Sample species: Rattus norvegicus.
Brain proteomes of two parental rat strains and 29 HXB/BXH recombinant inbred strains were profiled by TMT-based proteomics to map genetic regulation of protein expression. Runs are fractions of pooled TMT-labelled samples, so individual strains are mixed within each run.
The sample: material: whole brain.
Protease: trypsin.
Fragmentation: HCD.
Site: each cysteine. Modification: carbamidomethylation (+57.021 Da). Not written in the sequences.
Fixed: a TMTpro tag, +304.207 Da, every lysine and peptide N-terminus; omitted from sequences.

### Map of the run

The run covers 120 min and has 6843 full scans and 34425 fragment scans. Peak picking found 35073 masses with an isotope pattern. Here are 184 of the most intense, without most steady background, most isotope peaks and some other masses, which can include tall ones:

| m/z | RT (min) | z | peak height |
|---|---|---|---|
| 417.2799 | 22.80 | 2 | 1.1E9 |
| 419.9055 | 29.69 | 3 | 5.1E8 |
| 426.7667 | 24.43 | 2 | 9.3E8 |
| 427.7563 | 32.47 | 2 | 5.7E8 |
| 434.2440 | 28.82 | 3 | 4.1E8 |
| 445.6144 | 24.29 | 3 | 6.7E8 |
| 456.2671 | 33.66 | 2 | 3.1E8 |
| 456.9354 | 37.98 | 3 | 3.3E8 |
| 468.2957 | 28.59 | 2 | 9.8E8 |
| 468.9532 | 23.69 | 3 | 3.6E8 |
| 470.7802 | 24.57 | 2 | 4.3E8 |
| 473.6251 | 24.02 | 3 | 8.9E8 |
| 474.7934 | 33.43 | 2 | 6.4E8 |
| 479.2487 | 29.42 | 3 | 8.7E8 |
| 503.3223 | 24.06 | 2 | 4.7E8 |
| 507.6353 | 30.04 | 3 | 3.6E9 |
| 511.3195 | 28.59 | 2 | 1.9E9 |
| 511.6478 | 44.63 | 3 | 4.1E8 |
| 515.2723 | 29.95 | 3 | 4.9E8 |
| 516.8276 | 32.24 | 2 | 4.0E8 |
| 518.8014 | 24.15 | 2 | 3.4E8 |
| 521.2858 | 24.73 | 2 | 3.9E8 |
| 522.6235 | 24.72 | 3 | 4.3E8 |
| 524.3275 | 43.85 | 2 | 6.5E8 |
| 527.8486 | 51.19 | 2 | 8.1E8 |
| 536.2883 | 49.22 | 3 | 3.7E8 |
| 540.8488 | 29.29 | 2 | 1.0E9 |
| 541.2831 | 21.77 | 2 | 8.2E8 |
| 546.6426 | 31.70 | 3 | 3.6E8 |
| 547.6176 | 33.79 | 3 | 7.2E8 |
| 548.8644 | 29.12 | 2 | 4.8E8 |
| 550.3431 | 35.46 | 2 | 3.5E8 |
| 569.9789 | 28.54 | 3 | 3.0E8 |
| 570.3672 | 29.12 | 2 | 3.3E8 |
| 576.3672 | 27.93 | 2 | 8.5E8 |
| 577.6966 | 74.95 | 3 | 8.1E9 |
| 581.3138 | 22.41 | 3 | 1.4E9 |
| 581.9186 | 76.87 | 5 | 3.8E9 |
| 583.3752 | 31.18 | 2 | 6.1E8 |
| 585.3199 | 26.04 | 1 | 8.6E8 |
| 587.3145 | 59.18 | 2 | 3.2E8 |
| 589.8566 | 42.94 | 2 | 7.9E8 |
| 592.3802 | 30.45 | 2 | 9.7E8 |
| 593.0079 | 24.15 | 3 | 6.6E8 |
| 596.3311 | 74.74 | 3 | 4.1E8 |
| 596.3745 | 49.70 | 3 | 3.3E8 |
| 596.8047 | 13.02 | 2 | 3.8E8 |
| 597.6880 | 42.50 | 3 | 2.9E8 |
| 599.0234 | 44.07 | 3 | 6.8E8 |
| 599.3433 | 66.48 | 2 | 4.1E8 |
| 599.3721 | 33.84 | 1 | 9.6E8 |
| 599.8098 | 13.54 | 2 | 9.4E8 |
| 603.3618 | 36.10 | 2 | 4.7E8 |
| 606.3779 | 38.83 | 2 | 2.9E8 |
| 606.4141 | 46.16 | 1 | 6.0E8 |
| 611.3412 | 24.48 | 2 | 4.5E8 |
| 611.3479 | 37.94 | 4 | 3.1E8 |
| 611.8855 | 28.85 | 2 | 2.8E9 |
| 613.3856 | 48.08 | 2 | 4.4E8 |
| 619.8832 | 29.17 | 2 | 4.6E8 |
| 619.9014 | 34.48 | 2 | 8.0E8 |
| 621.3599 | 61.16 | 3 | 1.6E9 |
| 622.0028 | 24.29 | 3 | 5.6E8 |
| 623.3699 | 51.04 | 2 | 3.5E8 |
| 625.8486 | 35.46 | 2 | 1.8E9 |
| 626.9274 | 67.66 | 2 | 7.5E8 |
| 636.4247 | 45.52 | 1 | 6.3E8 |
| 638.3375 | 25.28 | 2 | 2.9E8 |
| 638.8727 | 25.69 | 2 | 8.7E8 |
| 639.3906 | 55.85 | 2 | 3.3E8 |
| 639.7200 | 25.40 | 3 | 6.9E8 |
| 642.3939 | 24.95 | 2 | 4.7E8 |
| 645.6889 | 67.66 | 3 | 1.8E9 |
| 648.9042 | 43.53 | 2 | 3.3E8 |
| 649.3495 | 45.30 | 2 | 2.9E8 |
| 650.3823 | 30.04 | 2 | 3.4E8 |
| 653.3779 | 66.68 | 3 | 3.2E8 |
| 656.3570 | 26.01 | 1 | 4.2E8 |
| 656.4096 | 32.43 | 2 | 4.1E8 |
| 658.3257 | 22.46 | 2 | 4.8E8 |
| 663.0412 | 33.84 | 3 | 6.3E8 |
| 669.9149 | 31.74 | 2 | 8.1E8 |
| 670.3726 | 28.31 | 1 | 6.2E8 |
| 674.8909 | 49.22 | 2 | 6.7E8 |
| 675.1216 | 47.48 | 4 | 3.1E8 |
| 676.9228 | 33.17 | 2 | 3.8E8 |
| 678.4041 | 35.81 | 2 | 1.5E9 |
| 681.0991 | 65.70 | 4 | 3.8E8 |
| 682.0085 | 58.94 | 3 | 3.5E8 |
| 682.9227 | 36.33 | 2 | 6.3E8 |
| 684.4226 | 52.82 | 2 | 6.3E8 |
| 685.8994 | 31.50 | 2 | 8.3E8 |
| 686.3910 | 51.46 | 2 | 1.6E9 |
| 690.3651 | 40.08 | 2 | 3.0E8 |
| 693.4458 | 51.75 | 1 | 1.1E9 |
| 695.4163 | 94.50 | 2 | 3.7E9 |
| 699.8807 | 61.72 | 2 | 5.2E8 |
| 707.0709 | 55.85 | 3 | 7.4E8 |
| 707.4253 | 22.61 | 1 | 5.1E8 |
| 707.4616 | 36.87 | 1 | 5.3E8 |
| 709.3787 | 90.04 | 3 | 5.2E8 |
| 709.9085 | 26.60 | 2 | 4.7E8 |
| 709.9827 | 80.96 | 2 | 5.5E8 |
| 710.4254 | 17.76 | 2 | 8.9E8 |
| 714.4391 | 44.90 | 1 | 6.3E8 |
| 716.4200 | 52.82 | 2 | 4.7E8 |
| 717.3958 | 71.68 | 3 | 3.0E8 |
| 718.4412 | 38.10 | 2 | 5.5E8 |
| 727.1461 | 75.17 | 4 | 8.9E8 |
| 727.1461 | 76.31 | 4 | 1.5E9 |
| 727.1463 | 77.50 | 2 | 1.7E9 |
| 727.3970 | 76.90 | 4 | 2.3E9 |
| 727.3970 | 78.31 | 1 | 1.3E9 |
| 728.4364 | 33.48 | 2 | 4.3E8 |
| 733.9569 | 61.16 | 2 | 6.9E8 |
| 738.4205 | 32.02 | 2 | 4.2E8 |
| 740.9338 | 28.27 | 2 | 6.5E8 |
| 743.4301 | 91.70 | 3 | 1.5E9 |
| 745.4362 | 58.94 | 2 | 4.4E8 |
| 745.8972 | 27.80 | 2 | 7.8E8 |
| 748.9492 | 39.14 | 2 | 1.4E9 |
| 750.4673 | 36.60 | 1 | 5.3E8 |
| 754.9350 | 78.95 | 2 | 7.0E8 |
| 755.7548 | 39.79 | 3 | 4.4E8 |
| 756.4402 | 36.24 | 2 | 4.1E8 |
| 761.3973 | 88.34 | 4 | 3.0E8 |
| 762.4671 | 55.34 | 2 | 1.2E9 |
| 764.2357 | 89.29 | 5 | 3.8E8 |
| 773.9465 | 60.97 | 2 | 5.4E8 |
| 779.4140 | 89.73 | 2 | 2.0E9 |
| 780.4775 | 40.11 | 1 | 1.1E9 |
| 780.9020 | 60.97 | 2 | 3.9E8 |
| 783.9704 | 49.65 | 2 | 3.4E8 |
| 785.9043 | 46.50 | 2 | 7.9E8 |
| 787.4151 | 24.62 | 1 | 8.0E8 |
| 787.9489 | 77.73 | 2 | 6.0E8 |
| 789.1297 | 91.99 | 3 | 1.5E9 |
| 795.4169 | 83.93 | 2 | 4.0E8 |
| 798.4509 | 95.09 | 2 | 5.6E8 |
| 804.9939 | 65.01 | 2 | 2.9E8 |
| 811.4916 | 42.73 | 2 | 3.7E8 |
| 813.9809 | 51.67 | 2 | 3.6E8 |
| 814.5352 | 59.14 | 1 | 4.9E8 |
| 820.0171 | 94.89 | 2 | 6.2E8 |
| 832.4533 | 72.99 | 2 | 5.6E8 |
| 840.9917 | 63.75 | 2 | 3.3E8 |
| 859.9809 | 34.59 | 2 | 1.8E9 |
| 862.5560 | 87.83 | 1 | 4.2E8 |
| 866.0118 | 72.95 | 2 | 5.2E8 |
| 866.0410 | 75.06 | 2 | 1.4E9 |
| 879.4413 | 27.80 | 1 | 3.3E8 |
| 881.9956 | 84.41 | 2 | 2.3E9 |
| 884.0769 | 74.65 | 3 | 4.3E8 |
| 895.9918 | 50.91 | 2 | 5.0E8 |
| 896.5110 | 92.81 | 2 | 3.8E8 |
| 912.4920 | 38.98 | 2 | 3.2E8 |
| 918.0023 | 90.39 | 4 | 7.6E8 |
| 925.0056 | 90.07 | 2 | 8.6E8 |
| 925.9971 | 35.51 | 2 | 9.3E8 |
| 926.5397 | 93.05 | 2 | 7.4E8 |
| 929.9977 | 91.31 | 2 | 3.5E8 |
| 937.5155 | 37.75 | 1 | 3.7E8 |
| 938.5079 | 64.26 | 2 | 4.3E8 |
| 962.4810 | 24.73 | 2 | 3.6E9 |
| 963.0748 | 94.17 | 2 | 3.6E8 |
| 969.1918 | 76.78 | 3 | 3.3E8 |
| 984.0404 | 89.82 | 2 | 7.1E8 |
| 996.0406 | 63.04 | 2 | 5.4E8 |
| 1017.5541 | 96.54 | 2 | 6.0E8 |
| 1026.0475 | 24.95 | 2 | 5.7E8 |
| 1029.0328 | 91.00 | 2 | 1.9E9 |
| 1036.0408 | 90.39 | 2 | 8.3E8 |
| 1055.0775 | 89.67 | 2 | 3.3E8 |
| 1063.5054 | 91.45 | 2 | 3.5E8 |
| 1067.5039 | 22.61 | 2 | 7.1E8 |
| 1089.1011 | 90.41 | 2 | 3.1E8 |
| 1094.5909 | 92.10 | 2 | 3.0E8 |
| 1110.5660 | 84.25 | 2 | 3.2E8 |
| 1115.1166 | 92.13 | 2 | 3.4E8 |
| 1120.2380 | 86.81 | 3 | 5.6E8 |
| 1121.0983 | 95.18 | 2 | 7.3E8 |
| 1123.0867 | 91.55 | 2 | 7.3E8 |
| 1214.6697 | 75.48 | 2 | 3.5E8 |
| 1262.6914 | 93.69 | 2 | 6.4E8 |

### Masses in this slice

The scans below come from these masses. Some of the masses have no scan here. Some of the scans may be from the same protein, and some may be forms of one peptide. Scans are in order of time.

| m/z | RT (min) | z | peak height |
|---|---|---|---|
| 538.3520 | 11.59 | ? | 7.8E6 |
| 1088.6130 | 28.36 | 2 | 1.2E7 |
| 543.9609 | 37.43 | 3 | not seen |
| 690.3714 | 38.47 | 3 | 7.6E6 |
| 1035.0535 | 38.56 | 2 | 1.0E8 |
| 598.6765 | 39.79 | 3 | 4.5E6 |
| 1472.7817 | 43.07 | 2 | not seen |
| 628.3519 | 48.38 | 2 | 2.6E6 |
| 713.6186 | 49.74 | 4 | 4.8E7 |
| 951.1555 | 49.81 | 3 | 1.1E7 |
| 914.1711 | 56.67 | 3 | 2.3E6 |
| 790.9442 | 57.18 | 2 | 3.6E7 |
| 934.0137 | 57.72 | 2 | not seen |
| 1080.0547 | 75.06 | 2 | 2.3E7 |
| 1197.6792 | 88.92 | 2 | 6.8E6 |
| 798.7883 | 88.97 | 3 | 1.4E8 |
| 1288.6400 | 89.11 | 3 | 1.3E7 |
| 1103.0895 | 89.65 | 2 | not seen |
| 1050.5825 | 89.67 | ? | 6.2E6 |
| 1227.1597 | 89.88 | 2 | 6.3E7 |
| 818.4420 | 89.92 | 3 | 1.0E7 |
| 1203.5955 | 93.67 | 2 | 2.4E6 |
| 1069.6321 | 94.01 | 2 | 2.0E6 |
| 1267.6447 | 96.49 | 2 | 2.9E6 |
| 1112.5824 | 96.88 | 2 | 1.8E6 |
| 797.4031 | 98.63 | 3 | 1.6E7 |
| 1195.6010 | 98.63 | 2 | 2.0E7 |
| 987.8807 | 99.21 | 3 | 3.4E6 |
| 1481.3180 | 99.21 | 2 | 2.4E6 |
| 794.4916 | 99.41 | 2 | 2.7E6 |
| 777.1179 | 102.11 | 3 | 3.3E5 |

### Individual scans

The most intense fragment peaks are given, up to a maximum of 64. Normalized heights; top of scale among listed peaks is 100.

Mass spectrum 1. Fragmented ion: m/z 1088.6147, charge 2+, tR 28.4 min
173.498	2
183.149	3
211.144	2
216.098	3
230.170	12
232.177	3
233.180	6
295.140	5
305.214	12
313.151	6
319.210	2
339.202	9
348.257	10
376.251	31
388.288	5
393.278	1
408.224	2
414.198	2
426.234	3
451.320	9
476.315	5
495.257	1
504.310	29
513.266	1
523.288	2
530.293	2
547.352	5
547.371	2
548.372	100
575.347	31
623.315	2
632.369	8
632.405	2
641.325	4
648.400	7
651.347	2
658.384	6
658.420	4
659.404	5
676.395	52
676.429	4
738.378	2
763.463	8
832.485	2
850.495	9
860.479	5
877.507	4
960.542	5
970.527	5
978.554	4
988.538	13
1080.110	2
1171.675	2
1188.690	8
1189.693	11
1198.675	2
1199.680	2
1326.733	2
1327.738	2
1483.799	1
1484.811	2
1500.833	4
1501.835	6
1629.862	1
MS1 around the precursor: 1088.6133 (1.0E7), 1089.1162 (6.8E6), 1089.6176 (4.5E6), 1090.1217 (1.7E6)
Interpreted peaks: {"y2": 548.37, "b4": 676.40, "b3": 575.35, "b1": 376.25, "b2": 504.31, "b7": 988.54, "tag ion": 305.21, "y8 iso1": 1189.69, "a1": 348.26, "y5": 850.50, "internal-QPL": 339.20, "y1": 451.32, "y8": 1188.69, "y4": 763.46, "a4": 648.40, "b4-H2O": 658.38, "internal-PSQ": 313.15, "y11 iso1": 1501.84, "b7-H2O": 970.53, "a3": 547.35, "y6-H2O": 960.54, "internal-PSQ-H2O": 295.14, "b6": 860.48, "a2": 476.32, "y3-NH3": 659.40, "y6": 978.55, "y3-H2O": 658.42, "internal-PLQSSQ": 641.33, "y3": 676.43, "y11": 1500.83, "internal-SQPL": 426.23, "internal-PL-CO": 183.15, "internal-SQ": 216.10, "y5-H2O": 832.49, "b9 iso1": 1199.68, "internal-PL": 211.14, "b9": 1198.68, "internal-TPSQ": 414.20, "internal-PSQPLQ": 651.35, "internal-PSQPL": 523.29, "prec-NH3(2+)": 1080.11, "b10 iso1": 1327.74, "b10": 1326.73, "internal-PLQSS": 513.27}
Peptide: AQATPSQPLQSSQPK
Confidence: confident, 99%
Source protein: AP2-associated protein kinase 1 (Aak1, P0C1X8)

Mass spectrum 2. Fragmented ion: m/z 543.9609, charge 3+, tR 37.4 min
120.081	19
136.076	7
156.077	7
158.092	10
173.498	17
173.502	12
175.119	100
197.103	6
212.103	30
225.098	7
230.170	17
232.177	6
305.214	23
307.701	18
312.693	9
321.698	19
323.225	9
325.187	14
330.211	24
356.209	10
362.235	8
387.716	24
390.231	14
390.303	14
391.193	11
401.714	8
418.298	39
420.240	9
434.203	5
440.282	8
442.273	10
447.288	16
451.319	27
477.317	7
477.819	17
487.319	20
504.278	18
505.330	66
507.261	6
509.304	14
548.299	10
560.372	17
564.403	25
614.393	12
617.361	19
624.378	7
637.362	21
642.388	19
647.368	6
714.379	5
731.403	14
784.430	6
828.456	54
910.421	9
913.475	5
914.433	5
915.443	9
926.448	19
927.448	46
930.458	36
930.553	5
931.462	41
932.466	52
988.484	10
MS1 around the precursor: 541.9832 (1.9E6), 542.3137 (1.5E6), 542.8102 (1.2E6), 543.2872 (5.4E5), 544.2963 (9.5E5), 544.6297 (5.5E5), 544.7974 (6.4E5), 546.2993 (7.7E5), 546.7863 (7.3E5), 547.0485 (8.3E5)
Interpreted peaks: {"y1": 175.12, "b2": 505.33, "y7": 828.46, "b1": 418.30, "tag ion": 305.21, "b2-H2O": 487.32, "b3": 642.39, "y5": 617.36, "b3(2+)": 321.70, "y4": 504.28, "y6": 731.40, "internal-PNI": 325.19, "a1": 390.30, "a3": 614.39, "y3": 391.19, "y8": 988.48, "y1-NH3": 158.09, "b3-H2O(2+)": 312.69, "b4(2+)": 401.71, "b3-H2O": 624.38, "b6(2+)": 507.26, "y6-NH3": 714.38}
Peptide: ISHCPNILTDR
Confidence: confident, 99%
Source protein: F-box protein 41 (Fbxo41, A0A0G2K9A9)

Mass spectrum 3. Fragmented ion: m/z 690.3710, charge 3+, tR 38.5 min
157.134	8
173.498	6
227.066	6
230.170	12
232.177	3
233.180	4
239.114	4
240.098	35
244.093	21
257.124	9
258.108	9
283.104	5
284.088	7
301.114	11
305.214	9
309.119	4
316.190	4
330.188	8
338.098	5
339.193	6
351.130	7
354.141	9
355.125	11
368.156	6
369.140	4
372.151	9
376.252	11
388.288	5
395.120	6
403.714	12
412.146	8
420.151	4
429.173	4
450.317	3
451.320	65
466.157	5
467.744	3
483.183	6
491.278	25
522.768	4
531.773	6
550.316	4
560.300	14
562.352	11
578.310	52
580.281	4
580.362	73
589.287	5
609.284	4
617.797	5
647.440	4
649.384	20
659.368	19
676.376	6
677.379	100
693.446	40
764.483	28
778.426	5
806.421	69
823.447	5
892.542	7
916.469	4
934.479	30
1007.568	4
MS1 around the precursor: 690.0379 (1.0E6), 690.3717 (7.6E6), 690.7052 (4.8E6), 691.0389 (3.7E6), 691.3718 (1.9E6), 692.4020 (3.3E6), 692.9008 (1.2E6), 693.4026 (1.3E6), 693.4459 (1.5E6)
Interpreted peaks: {"b4": 677.38, "y2": 580.36, "b5": 806.42, "y1": 451.32, "b3": 578.31, "y3": 693.45, "internal-EQ-H2O": 240.10, "b6": 934.48, "y4": 764.48, "b2": 491.28, "internal-QD": 244.09, "a4": 649.38, "b4-H2O": 659.37, "b3-H2O": 560.30, "internal-QDG": 301.11, "b1": 376.25, "y2-H2O": 562.35, "internal-EQ": 258.11, "internal-QQD": 372.15, "tag ion": 305.21, "internal-QQ": 257.12, "y6": 892.54, "a5": 778.43, "y7": 1007.57, "b6-H2O": 916.47, "a3": 550.32, "internal-QQDG": 429.17}
Peptide: ADSVEQQDGAALEK
Confidence: confident, 99%
Source protein: Microtubule-associated protein 1A (Map1a, P34926)

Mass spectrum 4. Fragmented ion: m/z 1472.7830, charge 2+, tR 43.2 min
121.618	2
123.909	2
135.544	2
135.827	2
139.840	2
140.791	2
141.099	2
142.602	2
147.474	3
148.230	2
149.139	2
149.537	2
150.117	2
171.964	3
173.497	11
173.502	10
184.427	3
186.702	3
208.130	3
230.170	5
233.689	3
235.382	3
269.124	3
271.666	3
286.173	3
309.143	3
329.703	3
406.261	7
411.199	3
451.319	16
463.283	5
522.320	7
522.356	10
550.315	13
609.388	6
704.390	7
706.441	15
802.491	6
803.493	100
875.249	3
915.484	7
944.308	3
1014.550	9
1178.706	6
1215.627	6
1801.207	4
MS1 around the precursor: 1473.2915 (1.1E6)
Interpreted peaks: {"y5": 803.49, "y1": 451.32, "y4": 706.44, "b3": 550.32, "y2": 522.36, "b9": 1014.55, "b8": 915.48, "a3": 522.32, "b1": 406.26, "b5": 704.39, "y3": 609.39, "b12": 1215.63, "b2": 463.28, "internal-GGPG": 269.12, "internal-PGGGAA": 411.20}
Peptide: TGSPGGPGVGGSPGGGAAGASTSLPPSAK
Confidence: probable, 90%
Source protein: Cytoplasmic dynein 1 light intermediate chain 1 (Dync1li1, Q9QXU8)

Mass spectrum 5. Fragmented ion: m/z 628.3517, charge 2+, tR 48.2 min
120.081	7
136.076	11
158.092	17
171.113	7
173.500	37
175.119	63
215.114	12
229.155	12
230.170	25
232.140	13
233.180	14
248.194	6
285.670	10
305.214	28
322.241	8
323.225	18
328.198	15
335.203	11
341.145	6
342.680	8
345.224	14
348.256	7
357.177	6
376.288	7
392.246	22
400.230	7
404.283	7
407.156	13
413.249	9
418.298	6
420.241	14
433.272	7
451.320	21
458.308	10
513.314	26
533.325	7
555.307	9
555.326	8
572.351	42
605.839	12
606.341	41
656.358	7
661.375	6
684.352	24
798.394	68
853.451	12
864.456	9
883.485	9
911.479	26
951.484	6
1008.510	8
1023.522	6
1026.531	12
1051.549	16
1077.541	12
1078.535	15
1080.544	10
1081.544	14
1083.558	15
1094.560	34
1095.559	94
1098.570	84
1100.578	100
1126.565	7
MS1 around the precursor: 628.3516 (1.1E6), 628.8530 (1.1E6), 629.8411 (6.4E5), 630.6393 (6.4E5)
Interpreted peaks: {"b4": 798.39, "y1": 175.12, "y5": 572.35, "tag ion": 305.21, "b5": 911.48, "b3": 684.35, "b1": 392.25, "y1-NH3": 158.09, "y3-NH3": 328.20, "y3": 345.22, "y2": 232.14, "internal-YEN": 407.16, "y2-NH3": 215.11, "immonium Y": 136.08, "y4": 458.31, "y7": 864.46, "b2": 555.31, "a5": 883.49, "y5-NH3": 555.33, "a3": 656.36, "internal-ENL": 357.18}
Peptide: SYENLLGR
Confidence: confident, 99%
Source protein: Apical junction component 1 homolog (Ajm1, D3ZTF0)

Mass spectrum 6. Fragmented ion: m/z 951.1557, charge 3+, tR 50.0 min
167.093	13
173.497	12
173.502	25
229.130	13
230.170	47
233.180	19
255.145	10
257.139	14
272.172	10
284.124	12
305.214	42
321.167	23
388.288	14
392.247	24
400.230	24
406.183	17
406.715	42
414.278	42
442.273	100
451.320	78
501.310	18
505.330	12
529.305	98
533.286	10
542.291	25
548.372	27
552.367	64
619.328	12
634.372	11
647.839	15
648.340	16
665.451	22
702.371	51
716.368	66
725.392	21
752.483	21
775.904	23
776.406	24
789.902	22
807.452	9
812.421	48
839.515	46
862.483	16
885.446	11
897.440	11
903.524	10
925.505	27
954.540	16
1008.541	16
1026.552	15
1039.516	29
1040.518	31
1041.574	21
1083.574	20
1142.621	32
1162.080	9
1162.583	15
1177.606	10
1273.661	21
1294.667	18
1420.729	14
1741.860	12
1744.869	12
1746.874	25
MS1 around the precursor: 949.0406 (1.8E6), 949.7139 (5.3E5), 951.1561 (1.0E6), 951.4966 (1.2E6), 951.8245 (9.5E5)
Interpreted peaks: {"b1": 442.27, "b2": 529.31, "y1": 451.32, "b12(2+)": 716.37, "y2": 552.37, "b5": 812.42, "y5": 839.52, "b5(2+)": 406.72, "a1": 414.28, "tag ion": 305.21, "y8": 1142.62, "b6": 925.51, "b8(2+)": 542.29, "y3": 665.45, "b13(2+)": 789.90, "y4": 752.48, "y9": 1273.66, "y7": 1041.57, "b8": 1083.57, "b11": 1294.67, "a2": 501.31, "y6": 954.54, "b7-H2O": 1008.54, "b11(2+) iso1": 648.34, "b7": 1026.55, "b11(2+)": 647.84, "y20(2+) iso1": 1162.58, "y10": 1420.73, "b10(2+)": 619.33, "internal-PGE": 284.12, "b8-H2O(2+)": 533.29, "y20(2+)": 1162.08}
Peptide: HSPGEITGPGGHFMTSDSSLTK
Confidence: confident, 99%
Source protein: Microtubule-associated protein 1A (Map1a, P34926)

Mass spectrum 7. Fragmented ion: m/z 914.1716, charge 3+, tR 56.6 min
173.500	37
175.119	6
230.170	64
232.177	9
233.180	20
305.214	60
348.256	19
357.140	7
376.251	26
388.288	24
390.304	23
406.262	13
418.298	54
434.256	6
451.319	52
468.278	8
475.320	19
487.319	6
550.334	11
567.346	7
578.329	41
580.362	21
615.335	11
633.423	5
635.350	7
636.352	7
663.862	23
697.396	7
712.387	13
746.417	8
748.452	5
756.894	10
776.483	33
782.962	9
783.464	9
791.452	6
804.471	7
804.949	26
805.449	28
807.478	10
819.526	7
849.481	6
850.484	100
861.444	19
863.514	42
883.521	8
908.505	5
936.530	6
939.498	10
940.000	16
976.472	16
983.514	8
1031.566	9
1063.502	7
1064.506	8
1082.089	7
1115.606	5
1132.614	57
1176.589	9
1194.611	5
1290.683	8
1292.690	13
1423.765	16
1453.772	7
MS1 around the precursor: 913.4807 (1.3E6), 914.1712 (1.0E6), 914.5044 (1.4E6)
Interpreted peaks: {"tag ion": 305.21, "y8": 1132.61, "b1": 418.30, "y1": 451.32, "y5": 863.51, "b2": 578.33, "y4": 776.48, "b9(2+) iso1": 805.45, "b9(2+)": 804.95, "a1": 390.30, "y2": 580.36, "b5": 861.44, "b6": 976.47, "b12(2+) iso1": 940.00, "a2": 550.33, "b12(2+)": 939.50, "b8": 1176.59, "y9(2+) iso1": 783.46, "y9(2+)": 782.96, "b7 iso1": 1064.51, "b4": 746.42, "y15(2+)": 1082.09, "internal-PGDS": 357.14, "b7": 1063.50, "internal-DSIK": 748.45, "internal-SIK": 633.42}
Peptide: LCPADDSIKPGDSPVEK
Confidence: confident, 99%
Source protein: UPF3B, regulator of nonsense mediated mRNA decay (Upf3b, A0A0U1RRP3)

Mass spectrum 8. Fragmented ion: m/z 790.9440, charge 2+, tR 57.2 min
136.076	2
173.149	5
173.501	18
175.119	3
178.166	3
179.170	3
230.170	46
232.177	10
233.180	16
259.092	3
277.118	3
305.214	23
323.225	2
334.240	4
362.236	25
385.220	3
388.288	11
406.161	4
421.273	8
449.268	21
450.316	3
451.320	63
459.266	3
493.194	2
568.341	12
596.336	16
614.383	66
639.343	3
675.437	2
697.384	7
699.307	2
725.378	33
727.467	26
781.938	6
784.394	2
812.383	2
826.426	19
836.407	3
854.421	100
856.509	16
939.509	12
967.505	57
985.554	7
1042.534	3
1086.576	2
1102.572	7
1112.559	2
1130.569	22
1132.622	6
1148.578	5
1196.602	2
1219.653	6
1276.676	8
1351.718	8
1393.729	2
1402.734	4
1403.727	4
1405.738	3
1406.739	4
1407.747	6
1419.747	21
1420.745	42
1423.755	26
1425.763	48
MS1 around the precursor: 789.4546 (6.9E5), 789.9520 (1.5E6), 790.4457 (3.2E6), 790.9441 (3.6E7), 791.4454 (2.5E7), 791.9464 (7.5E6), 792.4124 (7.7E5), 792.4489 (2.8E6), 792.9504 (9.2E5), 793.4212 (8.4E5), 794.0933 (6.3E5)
Interpreted peaks: {"b5": 854.42, "y2": 614.38, "y1": 451.32, "b6": 967.51, "b4": 725.38, "y3": 727.47, "b1": 362.24, "tag ion": 305.21, "b7": 1130.57, "b2": 449.27, "a5": 826.43, "b3": 596.34, "y4": 856.51, "a6": 939.51, "a3": 568.34, "a2": 421.27, "a4": 697.38, "y5": 985.55, "a7": 1102.57, "y7": 1219.65, "prec-H2O(2+)": 781.94, "y6": 1132.62, "internal-FEE": 406.16, "a1": 334.24, "b5-H2O": 836.41, "internal-FE": 277.12, "internal-EE": 259.09, "b7-H2O": 1112.56, "immonium Y": 136.08, "internal-SFEE": 493.19}
Peptide: GSFEEIYK
Confidence: confident, 99%
Source protein: RCG40097 (Rras2, F7ESH4)

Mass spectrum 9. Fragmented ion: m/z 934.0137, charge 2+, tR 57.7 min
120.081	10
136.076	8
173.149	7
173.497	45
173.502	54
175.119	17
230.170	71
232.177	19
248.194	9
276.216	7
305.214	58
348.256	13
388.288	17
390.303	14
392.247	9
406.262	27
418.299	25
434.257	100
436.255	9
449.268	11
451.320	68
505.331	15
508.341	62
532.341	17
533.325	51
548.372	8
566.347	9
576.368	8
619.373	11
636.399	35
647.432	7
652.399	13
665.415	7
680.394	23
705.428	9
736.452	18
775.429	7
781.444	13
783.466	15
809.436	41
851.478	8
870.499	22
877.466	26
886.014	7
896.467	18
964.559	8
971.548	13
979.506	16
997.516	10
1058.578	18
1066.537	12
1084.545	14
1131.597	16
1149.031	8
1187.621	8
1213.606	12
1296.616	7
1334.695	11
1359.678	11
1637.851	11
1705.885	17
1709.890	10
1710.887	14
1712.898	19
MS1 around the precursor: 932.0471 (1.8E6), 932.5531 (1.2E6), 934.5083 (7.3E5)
Interpreted peaks: {"b1": 434.26, "y1": 451.32, "y2": 508.34, "tag ion": 305.21, "b2": 533.33, "b4": 809.44, "y3": 636.40, "a1": 406.26, "b3": 680.39, "y5": 870.50, "y7": 1058.58, "b5": 896.47, "b6-H2O": 979.51, "y4": 783.47, "a2": 505.33, "b7": 1084.55, "y6": 971.55, "a3": 652.40, "a4": 781.44, "b7-H2O": 1066.54, "b8-H2O": 1213.61, "y9": 1334.70, "b9": 1359.68, "y3-NH3": 619.37, "immonium F": 120.08, "b6": 997.52, "y8": 1187.62}
Peptide: EVFESTSFQGK
Confidence: probable, 90%
Source protein: F-box protein 41 (Fbxo41, A0A0G2K9A9)

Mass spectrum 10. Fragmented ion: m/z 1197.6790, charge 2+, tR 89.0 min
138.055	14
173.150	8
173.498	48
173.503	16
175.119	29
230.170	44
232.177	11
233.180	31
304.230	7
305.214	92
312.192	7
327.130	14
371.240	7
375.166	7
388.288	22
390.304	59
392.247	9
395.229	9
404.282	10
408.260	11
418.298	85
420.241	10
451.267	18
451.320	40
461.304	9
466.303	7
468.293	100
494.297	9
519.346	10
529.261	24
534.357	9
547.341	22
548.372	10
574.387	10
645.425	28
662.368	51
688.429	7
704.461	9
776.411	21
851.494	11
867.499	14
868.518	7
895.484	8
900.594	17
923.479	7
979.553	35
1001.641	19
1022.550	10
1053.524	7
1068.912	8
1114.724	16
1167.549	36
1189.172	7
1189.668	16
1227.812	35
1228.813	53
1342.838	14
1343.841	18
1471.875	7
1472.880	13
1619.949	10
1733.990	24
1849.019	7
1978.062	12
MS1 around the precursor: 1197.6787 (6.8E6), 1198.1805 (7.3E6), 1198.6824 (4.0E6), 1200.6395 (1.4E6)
Interpreted peaks: {"y4": 468.29, "tag ion": 305.21, "b1": 418.30, "a1": 390.30, "y8 iso1": 1228.81, "b3": 662.37, "b7": 1167.55, "y8": 1227.81, "y1": 175.12, "b2": 547.34, "b4": 776.41, "y6": 1001.64, "y4-NH3": 451.27, "y9 iso1": 1343.84, "y5": 900.59, "y7": 1114.72, "prec-NH3(2+) iso1": 1189.67, "y9": 1342.84, "a2": 519.35, "internal-TK": 534.36, "a5": 895.48, "b5": 923.48, "prec-NH3(2+)": 1189.17, "y3": 371.24, "y10": 1471.88}
Peptide: IEDNFEDIITKPPVR
Confidence: confident, 99%
Source protein: Cytoplasmic dynein 1 light intermediate chain 1 (Dync1li1, Q9QXU8)

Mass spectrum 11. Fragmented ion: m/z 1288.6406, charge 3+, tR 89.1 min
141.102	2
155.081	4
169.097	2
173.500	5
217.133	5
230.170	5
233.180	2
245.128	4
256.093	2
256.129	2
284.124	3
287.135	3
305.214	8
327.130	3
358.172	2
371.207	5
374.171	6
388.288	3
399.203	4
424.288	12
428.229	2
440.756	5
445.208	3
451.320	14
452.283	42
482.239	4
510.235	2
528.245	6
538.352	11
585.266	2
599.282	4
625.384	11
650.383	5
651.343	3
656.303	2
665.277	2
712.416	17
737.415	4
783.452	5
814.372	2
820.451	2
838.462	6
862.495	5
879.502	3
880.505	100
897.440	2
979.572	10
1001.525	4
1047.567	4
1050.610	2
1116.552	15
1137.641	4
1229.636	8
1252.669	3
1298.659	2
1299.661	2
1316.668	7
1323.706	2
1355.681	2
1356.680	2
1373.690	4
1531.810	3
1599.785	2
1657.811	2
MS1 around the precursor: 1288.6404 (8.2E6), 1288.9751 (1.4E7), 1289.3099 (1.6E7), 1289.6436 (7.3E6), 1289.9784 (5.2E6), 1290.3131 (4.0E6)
Interpreted peaks: {"y6": 880.51, "b1": 452.28, "y4": 712.42, "b7": 1116.55, "y1": 451.32, "a1": 424.29, "y3": 625.38, "y2": 538.35, "y7": 979.57, "tag ion": 305.21, "b8": 1229.64, "b9": 1316.67, "internal-PGPFE": 528.25, "b5": 838.46, "internal-PFE": 374.17, "b3": 650.38, "y5": 783.45, "y6-H2O": 862.50, "internal-PF-CO": 217.13, "y6(2+)": 440.76, "b4": 737.42, "b10": 1373.69, "internal-PF": 245.13, "internal-PGPFEA": 599.28, "y9": 1137.64, "internal-PGPF": 399.20, "b6": 1001.53, "internal-GP": 155.08, "y10": 1252.67, "internal-PFEA": 445.21, "internal-GPE": 284.12, "internal-ASQ": 287.14, "b9-H2O iso1": 1299.66, "y11": 1323.71, "internal-PAS": 256.13, "y8": 1050.61, "internal-PA": 169.10, "b12": 1599.79, "internal-PA-CO": 141.10, "b10-H2O iso1": 1356.68, "b5-H2O": 820.45, "internal-PTSTYD": 665.28, "b10-H2O": 1355.68, "b9-H2O": 1298.66, "internal-ASQA": 358.17}
Peptide: FPTSTYDLSGPEGPGPFEASQAADSAVPASSSK
Confidence: confident, 99%
Source protein: Microtubule-associated protein 1A (Map1a, P34926)

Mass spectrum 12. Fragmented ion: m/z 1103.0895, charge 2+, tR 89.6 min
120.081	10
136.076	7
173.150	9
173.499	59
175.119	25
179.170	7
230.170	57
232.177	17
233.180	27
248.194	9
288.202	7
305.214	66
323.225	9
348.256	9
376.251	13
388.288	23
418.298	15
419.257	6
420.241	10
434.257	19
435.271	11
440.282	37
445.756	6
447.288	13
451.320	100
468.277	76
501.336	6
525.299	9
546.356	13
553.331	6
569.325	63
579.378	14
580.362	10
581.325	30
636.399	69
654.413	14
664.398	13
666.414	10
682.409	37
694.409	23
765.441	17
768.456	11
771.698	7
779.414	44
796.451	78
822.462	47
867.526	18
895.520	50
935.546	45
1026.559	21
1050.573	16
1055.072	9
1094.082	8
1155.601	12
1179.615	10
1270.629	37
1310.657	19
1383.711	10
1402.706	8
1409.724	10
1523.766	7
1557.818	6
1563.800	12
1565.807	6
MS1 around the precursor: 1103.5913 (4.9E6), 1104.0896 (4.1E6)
Interpreted peaks: {"y1": 451.32, "b4": 796.45, "b1": 468.28, "y3": 636.40, "tag ion": 305.21, "b2": 569.33, "b5": 895.52, "y5": 822.46, "y6": 935.55, "a1": 440.28, "b3": 682.41, "b8": 1270.63, "b6": 1026.56, "y9": 1310.66, "a5": 867.53, "y4": 765.44, "y7": 1050.57, "a3": 654.41, "y2": 579.38, "b3-H2O": 664.40, "b7": 1155.60, "a4": 768.46, "y8": 1179.62, "y10": 1409.72, "b9": 1383.71, "prec-H2O(2+)": 1094.08, "immonium Y": 136.08, "y11": 1523.77}
Peptide: YTLNVMEDLGEGQK
Confidence: confident, 99%
Source protein: Plastin-3 (Pls3, Q63598)

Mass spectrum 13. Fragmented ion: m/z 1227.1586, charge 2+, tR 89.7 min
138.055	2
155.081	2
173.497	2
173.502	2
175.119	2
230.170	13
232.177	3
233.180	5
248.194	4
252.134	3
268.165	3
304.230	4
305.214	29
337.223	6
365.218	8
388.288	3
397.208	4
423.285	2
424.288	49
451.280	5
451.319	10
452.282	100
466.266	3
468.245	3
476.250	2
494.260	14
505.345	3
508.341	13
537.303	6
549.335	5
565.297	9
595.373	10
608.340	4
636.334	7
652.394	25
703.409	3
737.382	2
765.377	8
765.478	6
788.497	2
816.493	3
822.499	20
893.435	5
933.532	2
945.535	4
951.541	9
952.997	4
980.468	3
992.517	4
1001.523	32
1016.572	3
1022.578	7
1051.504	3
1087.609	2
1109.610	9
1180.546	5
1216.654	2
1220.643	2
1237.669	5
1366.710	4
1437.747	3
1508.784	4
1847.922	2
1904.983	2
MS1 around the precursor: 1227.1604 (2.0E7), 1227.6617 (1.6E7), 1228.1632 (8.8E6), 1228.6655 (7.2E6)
Interpreted peaks: {"b1": 452.28, "a1": 424.29, "y18(2+)": 1001.52, "tag ion": 305.21, "y4": 652.39, "y6": 822.50, "internal-PPGLE": 494.26, "y2": 508.34, "y3": 595.37, "y1": 451.32, "y7": 951.54, "y9": 1109.61, "internal-PPGLEA": 565.30, "internal-PPGL": 365.22, "y8": 1022.58, "y5": 765.48, "b2": 549.34, "y10": 1237.67, "internal-PGLE": 397.21, "b6": 945.54, "y18-H2O(2+)": 992.52, "y17(2+)": 953.00, "y11": 1366.71, "y13": 1508.78, "internal-PPG": 252.13, "b5": 816.49, "internal-PGLEA": 468.25, "b4": 703.41, "y12": 1437.75, "b7": 1016.57, "internal-PGL": 268.17, "internal-PG": 155.08, "b8": 1087.61, "y17": 1904.98, "a5": 788.50, "y7-H2O": 933.53, "y10-NH3": 1220.64, "b9": 1216.65}
Peptide: FPPGLEAAEQSAEGLGSGK
Confidence: confident, 99%
Source protein: Microtubule-associated protein 1A (Map1a, P34926)

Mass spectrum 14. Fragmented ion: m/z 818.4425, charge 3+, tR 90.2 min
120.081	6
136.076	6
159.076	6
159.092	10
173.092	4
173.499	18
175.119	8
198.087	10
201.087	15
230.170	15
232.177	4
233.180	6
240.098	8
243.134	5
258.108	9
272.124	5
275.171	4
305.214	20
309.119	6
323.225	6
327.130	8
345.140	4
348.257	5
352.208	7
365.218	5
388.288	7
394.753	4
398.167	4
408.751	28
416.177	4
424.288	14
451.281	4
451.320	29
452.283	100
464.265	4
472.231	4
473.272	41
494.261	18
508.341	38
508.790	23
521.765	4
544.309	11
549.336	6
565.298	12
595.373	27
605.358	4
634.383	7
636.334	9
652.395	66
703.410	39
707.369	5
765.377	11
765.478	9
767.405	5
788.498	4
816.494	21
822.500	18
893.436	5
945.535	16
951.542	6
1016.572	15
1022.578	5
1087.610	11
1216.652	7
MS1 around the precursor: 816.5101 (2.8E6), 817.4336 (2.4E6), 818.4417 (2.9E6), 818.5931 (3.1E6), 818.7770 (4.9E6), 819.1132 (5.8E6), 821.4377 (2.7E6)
Same neutral mass as scan 13, at another charge. Recurring here: that scan's y1, y2, y3, y4, y5, y6, y7 and y8.
Interpreted peaks: {"b1": 452.28, "y4": 652.40, "b4": 703.41, "y2": 508.34, "y1": 451.32, "y3": 595.37, "b5": 816.49, "tag ion": 305.21, "internal-PPGLE": 494.26, "y6": 822.50, "b6": 945.54, "b7": 1016.57, "internal-EA": 201.09, "a1": 424.29, "internal-PPGLEA": 565.30, "b8": 1087.61, "y5": 765.48, "internal-EQ": 258.11, "internal-EQ-H2O": 240.10, "internal-EQS-H2O": 327.13, "y4-H2O": 634.38, "b9": 1216.65, "immonium F": 120.08, "y7": 951.54, "b2": 549.34, "internal-SA": 159.08, "internal-PPGL": 365.22, "internal-EAA": 272.12, "internal-LE": 243.13, "y8": 1022.58, "internal-EQS": 345.14, "a5": 788.50, "internal-AEQS": 416.18, "internal-EA-CO": 173.09}
Peptide: FPPGLEAAEQSAEGLGSGK
Confidence: confident, 99%
Source protein: Microtubule-associated protein 1A (Map1a, P34926)

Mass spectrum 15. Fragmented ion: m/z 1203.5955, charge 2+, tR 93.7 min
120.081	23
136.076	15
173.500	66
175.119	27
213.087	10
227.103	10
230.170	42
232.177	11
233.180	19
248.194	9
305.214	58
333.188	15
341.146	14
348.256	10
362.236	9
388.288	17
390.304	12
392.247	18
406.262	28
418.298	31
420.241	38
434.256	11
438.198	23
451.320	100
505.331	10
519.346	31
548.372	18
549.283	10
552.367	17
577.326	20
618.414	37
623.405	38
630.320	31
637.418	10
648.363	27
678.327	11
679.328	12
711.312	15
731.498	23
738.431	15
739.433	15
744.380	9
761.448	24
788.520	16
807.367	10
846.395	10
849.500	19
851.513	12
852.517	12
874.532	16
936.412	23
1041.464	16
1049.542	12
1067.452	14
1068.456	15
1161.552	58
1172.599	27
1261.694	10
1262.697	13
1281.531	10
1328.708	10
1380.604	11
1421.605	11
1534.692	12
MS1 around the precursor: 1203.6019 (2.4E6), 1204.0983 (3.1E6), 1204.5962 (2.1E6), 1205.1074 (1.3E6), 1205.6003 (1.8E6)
Interpreted peaks: {"y1": 451.32, "tag ion": 305.21, "y3": 623.41, "b1": 420.24, "b5": 936.41, "a1": 392.25, "y2": 552.37, "b6 iso1": 1068.46, "y4": 738.43, "b6": 1067.45, "y5 iso1": 852.52, "y5": 851.51, "b3": 678.33, "b2": 549.28, "b4": 807.37}
Peptide: DEEEEMM[Oxidation]EVLLDATK
Confidence: confident, 98%
Source protein: Tenascin-R (Tnr, Q05546)

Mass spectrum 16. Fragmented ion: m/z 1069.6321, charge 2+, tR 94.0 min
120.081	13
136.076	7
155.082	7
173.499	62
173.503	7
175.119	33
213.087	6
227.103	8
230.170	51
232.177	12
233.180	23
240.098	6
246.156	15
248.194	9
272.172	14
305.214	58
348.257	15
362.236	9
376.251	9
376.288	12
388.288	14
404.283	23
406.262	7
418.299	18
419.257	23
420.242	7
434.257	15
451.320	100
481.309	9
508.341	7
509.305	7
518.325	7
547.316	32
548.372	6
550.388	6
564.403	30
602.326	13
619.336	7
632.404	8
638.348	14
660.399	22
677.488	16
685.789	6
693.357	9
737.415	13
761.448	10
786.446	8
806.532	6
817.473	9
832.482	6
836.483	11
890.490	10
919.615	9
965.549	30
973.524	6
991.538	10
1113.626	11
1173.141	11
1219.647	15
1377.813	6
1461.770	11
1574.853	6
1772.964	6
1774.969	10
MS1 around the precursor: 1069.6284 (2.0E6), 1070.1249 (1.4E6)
Interpreted peaks: {"y1": 451.32, "tag ion": 305.21, "b2": 547.32, "y2": 564.40, "b1": 419.26, "b3": 660.40, "y3": 677.49, "b8": 1219.65, "b10": 1461.77, "b6": 991.54, "b4": 761.45, "b5": 890.49, "y5": 919.62, "a3": 632.40, "y6-NH3(2+)": 509.31, "b6-H2O": 973.52, "b11": 1574.85, "y9": 1377.81, "y4": 806.53}
Peptide: NQITETLDLELIK
Confidence: confident, 99%
Source protein: T-complex 11 like 1 (Tcp11l1, A0A8I5ZPS2)

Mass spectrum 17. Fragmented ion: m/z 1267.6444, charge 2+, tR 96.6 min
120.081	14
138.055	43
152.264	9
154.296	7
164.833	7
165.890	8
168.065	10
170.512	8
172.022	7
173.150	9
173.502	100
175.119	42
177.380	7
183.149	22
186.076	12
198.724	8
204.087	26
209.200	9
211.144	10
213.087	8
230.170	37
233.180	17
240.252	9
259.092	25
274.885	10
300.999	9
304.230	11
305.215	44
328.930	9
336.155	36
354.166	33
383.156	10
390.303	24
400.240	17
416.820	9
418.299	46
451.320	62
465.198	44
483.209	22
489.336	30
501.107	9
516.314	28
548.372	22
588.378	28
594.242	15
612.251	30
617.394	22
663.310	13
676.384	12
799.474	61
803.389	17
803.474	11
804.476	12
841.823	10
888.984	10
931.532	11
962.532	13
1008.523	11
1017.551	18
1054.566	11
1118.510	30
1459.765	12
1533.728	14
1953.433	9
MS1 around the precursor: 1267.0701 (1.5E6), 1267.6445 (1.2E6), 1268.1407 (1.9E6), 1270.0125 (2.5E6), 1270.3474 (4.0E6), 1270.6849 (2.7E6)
Interpreted peaks: {"b1": 418.30, "tag ion": 305.22, "y1": 175.12, "y9": 1118.51, "b2": 489.34, "y4": 516.31, "a1": 390.30, "b3": 617.39, "y7": 803.39, "b5": 931.53, "b4": 803.47}
Peptide: IAQWQASVLDWEGDDILDR
Confidence: confident, 99%
Source protein: Rho guanine nucleotide exchange factor 9 (Arhgef9, Q9QX73)

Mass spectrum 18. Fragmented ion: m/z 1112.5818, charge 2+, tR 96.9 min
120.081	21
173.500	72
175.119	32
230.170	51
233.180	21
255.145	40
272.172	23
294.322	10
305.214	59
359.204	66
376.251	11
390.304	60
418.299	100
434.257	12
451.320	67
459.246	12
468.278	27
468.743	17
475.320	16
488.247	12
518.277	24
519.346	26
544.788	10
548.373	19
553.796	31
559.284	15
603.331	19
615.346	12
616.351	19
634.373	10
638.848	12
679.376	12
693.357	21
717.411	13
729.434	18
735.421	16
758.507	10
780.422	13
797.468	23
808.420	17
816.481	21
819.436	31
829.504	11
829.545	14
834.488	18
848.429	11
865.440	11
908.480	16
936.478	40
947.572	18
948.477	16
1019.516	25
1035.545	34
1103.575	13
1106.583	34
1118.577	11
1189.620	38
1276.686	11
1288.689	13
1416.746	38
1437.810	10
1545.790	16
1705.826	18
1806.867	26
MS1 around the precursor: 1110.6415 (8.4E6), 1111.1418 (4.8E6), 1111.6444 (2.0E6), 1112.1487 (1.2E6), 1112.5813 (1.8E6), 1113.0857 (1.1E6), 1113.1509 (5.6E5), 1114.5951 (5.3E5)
Interpreted peaks: {"b1": 418.30, "y3": 359.20, "a1": 390.30, "tag ion": 305.21, "b6": 936.48, "y2-NH3": 255.15, "y11": 1189.62, "y14": 1416.75, "b8": 1106.58, "b7": 1035.55, "y1": 175.12, "y7": 819.44, "y17": 1806.87, "b2": 519.35, "y9": 1019.52, "y2": 272.17, "immonium F": 120.08, "y16": 1705.83, "b4": 808.42, "y15": 1545.79, "y8": 948.48, "a6": 908.48, "y5": 559.28, "y12": 1288.69, "a4": 780.42, "prec-H2O(2+)": 1103.58, "b3": 679.38, "y4": 488.25, "y10": 1118.58, "b10": 1276.69, "b5": 865.44}
Peptide: LTCEGAVAVAEFIAESPR
Confidence: confident, 99%
Source protein: Protein phosphatase 1 regulatory subunit 37 (Ppp1r37, B2RYF1)

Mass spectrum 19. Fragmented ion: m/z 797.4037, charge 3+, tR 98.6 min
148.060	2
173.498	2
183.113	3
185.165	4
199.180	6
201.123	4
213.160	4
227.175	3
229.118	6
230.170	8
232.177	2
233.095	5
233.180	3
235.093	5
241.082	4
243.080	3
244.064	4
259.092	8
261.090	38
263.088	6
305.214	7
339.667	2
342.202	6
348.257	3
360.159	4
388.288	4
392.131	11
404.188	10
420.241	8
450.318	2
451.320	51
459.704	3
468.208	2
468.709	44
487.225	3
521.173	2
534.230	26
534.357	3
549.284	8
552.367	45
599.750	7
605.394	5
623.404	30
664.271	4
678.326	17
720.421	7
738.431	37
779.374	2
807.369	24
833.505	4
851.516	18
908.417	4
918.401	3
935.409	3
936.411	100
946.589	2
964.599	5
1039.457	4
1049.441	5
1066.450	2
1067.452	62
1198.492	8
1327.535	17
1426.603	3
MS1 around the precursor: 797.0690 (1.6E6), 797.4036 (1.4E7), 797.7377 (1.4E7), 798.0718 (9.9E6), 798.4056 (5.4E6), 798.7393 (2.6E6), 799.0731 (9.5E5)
Compared with scan 15, this peptide measures about 15.99 Da lighter. Shared peaks include that scan's b4, b5, b6, y1, y2, y3, y4 and y5.
Interpreted peaks: {"b5": 936.41, "b6": 1067.45, "y1": 451.32, "y2": 552.37, "internal-EM": 261.09, "y4": 738.43, "y3": 623.40, "b4": 807.37, "y5": 851.52, "b3": 678.33, "b8": 1327.54, "internal-EMM": 392.13, "b2": 549.28, "b7": 1198.49, "b1": 420.24, "internal-EE": 259.09, "tag ion": 305.21, "y4-H2O": 720.42, "internal-EV": 229.12, "internal-LL-CO": 199.18, "internal-MM": 263.09, "internal-EVL": 342.20, "y6": 964.60, "internal-EM-CO": 233.10, "b6-H2O": 1049.44, "internal-MM-CO": 235.09, "y3-H2O": 605.39, "internal-EV-CO": 201.12, "y5-H2O": 833.51, "a6": 1039.46, "a5": 908.42, "internal-VL-CO": 185.17, "internal-VL": 213.16, "internal-MEV": 360.16, "internal-EE-H2O": 241.08, "b5-H2O": 918.40, "internal-LL": 227.18, "b9": 1426.60, "y2-H2O": 534.36, "internal-EM-H2O": 243.08, "y6-H2O": 946.59, "a4": 779.37, "internal-EEMM": 521.17}
Peptide: DEEEEMMEVLLDATK
Confidence: confident, 99%
Source protein: Tenascin-R (Tnr, Q05546)

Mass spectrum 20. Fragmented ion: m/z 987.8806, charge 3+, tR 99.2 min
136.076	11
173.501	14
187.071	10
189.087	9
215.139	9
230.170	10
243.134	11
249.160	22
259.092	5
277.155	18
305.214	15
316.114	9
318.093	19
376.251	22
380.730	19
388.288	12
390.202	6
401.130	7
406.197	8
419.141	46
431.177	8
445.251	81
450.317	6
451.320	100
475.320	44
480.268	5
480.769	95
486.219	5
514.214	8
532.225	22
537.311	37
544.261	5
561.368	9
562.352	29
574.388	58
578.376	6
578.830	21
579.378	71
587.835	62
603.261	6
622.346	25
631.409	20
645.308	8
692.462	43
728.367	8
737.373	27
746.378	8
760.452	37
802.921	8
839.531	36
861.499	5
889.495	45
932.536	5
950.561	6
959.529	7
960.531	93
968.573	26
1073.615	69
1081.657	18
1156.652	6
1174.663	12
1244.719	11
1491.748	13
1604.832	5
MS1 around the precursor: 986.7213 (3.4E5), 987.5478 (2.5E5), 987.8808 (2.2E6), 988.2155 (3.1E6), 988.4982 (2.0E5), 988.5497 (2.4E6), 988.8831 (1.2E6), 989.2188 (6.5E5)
Interpreted peaks: {"y1": 451.32, "b7": 960.53, "y2": 579.38, "b8": 1073.62, "b3": 574.39, "internal-TSDD": 419.14, "b6": 889.50, "b2": 475.32, "y3": 692.46, "b5": 760.45, "y4": 839.53, "y2-NH3": 562.35, "y5": 968.57, "b1": 376.25, "internal-LY-CO": 249.16, "b4": 631.41, "internal-SDD": 318.09, "y6": 1081.66, "internal-LY": 277.16, "tag ion": 305.21, "b12": 1491.75, "b9": 1174.66, "internal-LE": 243.13, "y7": 1244.72, "immonium Y": 136.08, "internal-GE": 187.07, "internal-TS": 189.09, "y2-H2O": 561.37, "internal-LT": 215.14, "internal-GEE": 316.11, "internal-YLE": 406.20, "internal-SDDL": 431.18, "b9-H2O": 1156.65, "internal-LEF": 390.20, "y5-H2O": 950.56, "a7": 932.54, "a6": 861.50, "b13": 1604.83, "internal-EE": 259.09}
Peptide: AVVGEEALTSDDLLYLEFLQK
Confidence: confident, 99%
Source protein: V-type proton ATPase subunit B, brain isoform (Atp6v1b2, P62815)

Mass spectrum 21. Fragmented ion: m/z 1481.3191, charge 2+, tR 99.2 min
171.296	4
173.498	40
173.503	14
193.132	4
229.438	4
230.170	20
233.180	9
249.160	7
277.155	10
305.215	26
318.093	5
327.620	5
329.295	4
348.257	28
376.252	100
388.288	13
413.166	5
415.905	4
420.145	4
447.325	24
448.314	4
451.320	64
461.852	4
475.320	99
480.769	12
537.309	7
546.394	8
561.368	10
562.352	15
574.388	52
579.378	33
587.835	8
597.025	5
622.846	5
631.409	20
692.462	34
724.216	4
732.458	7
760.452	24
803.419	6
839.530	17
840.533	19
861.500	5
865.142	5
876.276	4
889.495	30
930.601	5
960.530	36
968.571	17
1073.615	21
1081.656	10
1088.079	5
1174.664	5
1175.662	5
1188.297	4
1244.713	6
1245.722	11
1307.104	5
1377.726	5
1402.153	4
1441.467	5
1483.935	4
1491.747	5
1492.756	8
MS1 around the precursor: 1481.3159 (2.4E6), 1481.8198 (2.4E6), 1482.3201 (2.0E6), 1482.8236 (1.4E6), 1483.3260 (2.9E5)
The same neutral mass as scan 20, at another charge and at about the same time. The peaks in common include that scan's b12, y1, y2, y3, y4, y5, y6 and y7.
Interpreted peaks: {"b1": 376.25, "b2": 475.32, "y1": 451.32, "b3": 574.39, "b7": 960.53, "y3": 692.46, "y2": 579.38, "b6": 889.50, "a1": 348.26, "tag ion": 305.22, "a2": 447.33, "b5": 760.45, "b8": 1073.62, "b4": 631.41, "y5": 968.57, "y4": 839.53, "y2-NH3": 562.35, "y6": 1081.66, "y2-H2O": 561.37, "internal-LY": 277.16, "b12 iso1": 1492.76, "a3": 546.39, "internal-LY-CO": 249.16, "a5": 732.46, "y7": 1244.71, "b9 iso1": 1175.66, "a6": 861.50, "b12": 1491.75, "b9": 1174.66, "internal-SDD": 318.09}
Peptide: AVVGEEALTSDDLLYLEFLQK
Confidence: confident, 99%
Source protein: V-type proton ATPase subunit B, brain isoform (Atp6v1b2, P62815)

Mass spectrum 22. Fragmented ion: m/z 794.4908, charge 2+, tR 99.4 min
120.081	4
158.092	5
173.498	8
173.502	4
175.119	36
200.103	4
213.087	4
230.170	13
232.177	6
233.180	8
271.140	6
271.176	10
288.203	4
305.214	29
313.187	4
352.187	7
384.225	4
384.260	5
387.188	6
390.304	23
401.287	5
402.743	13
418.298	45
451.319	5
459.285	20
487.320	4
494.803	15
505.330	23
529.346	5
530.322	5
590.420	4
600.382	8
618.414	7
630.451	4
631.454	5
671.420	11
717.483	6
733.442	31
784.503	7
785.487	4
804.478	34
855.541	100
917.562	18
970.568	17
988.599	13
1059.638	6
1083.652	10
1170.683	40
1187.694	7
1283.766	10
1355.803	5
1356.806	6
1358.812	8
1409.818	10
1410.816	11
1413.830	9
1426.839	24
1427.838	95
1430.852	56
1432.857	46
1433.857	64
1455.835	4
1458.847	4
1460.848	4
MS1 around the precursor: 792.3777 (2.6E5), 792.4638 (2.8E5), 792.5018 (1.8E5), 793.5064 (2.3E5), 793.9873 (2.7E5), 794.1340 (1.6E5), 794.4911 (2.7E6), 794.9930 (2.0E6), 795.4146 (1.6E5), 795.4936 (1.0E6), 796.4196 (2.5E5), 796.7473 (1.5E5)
Interpreted peaks: {"y8": 855.54, "b1": 418.30, "y11": 1170.68, "y1": 175.12, "b5": 804.48, "b4": 733.44, "tag ion": 305.21, "a1": 390.30, "b2": 505.33, "b6": 917.56, "y9": 970.57, "b7": 988.60, "y6": 671.42, "y2-NH3": 271.18, "y10": 1083.65, "y5": 600.38, "y7": 784.50, "b3": 618.41, "b9": 1187.69, "b8": 1059.64, "internal-AAQ": 271.14, "internal-SIDA": 387.19, "y3-NH3": 384.26, "y4": 529.35, "y1-NH3": 158.09, "y3": 401.29, "prec-H2O(2+)": 785.49, "internal-IAAQ": 384.23, "internal-AQ": 200.10, "y2": 288.20, "b2-H2O": 487.32, "a3": 590.42, "internal-AQL": 313.19}
Peptide: LSIDAIAAQLLR
Confidence: confident, 99%
Source protein: RAB11 binding and LisH domain, coiled-coil and HEAT repeat containing (Relch, A0A8I6GIS7)

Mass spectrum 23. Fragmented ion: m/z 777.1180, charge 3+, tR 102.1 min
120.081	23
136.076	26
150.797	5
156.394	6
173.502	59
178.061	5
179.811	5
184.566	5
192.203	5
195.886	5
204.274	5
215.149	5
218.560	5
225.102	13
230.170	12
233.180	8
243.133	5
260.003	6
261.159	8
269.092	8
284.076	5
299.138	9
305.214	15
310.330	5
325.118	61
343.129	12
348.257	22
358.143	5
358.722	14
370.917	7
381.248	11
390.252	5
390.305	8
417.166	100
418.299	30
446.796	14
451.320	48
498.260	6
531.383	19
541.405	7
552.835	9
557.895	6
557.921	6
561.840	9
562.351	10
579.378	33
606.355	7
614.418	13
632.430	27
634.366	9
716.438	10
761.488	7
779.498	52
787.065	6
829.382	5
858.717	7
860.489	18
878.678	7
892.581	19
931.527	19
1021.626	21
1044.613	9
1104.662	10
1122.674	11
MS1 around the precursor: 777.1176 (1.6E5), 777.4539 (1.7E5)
Interpreted peaks: {"b4": 779.50, "y1": 451.32, "y2": 579.38, "b1": 418.30, "b3": 632.43, "immonium Y": 136.08, "immonium F": 120.08, "b6": 1021.63, "y6": 931.53, "b5": 892.58, "b2": 531.38, "y5": 860.49, "tag ion": 305.21, "y3(2+)": 358.72, "b3-H2O": 614.42, "b7": 1122.67, "y3": 716.44, "b7-H2O": 1104.66, "y2-NH3": 562.35, "y7": 1044.61, "a1": 390.31, "internal-FL": 261.16, "b4-H2O": 761.49, "internal-LE": 243.13}
Peptide: ILTFLETYLASGHQK
Confidence: confident, 99%
Source protein: T-complex 11 like 1 (Tcp11l1, A0A8I5ZPS2)

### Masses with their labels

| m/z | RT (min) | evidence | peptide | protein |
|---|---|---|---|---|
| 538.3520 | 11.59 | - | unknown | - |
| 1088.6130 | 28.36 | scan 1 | AQATPSQPLQSSQPK | Aak1 |
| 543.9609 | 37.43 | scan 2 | ISHCPNILTDR | Fbxo41 |
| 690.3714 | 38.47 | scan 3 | ADSVEQQDGAALEK | Map1a |
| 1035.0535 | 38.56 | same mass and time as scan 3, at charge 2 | ADSVEQQDGAALEK | Map1a |
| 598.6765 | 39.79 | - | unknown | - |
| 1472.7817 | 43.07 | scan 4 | TGSPGGPGVGGSPGGGAAGASTSLPPSAK | Dync1li1 |
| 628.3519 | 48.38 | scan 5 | SYENLLGR | Ajm1 |
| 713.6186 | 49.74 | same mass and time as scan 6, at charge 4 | HSPGEITGPGGHFMTSDSSLTK | Map1a |
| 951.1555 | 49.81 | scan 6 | HSPGEITGPGGHFMTSDSSLTK | Map1a |
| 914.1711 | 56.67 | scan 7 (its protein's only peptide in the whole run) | LCPADDSIKPGDSPVEK | Upf3b (rests on one peptide) |
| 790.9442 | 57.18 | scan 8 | GSFEEIYK | Rras2 |
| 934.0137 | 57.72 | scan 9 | EVFESTSFQGK | Fbxo41 |
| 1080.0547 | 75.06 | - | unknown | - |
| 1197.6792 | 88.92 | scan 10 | IEDNFEDIITKPPVR | Dync1li1 |
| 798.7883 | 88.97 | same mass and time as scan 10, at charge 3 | IEDNFEDIITKPPVR | Dync1li1 |
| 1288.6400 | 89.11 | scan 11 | FPTSTYDLSGPEGPGPFEASQAADSAVPASSSK | Map1a |
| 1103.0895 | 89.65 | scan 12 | YTLNVMEDLGEGQK | Pls3 |
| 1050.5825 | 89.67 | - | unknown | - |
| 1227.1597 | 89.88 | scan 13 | FPPGLEAAEQSAEGLGSGK | Map1a |
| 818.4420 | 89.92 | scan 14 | FPPGLEAAEQSAEGLGSGK | Map1a |
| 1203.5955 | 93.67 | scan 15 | DEEEEMM[Oxidation]EVLLDATK | Tnr |
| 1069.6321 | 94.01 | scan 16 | NQITETLDLELIK | Tcp11l1 |
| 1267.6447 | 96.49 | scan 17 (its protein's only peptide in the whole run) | IAQWQASVLDWEGDDILDR | Arhgef9 (rests on one peptide) |
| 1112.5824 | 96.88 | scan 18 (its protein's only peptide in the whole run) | LTCEGAVAVAEFIAESPR | Ppp1r37 (rests on one peptide) |
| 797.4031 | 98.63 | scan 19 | DEEEEMMEVLLDATK | Tnr |
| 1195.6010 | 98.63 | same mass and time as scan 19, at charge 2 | DEEEEMMEVLLDATK | Tnr |
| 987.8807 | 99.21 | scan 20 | AVVGEEALTSDDLLYLEFLQK | Atp6v1b2 |
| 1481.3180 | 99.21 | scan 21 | AVVGEEALTSDDLLYLEFLQK | Atp6v1b2 |
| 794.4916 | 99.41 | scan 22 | LSIDAIAAQLLR | Relch |
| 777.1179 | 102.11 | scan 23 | ILTFLETYLASGHQK | Tcp11l1 |

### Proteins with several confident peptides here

- Scans 2 and 9: 2 peptides of F-box protein 41 (Fbxo41, A0A0G2K9A9). These scans cover residues 82-92 and 662-672 of its 952 residues.
- Scans 3, 6, 11, 13 and 14: 4 peptides of Microtubule-associated protein 1A (Map1a, P34926). These scans cover residues 766-798, 1279-1300, 1572-1585 and 2244-2262 of its 2774 residues.
- Scans 4 and 10: 2 peptides of Cytoplasmic dynein 1 light intermediate chain 1 (Dync1li1, Q9QXU8). These scans cover residues 345-359 and 456-484 of its 523 residues.
- Scans 16 and 23: 2 peptides of T-complex 11 like 1 (Tcp11l1, A0A8I5ZPS2). These scans cover residues 154-166 and 446-460 of its 548 residues.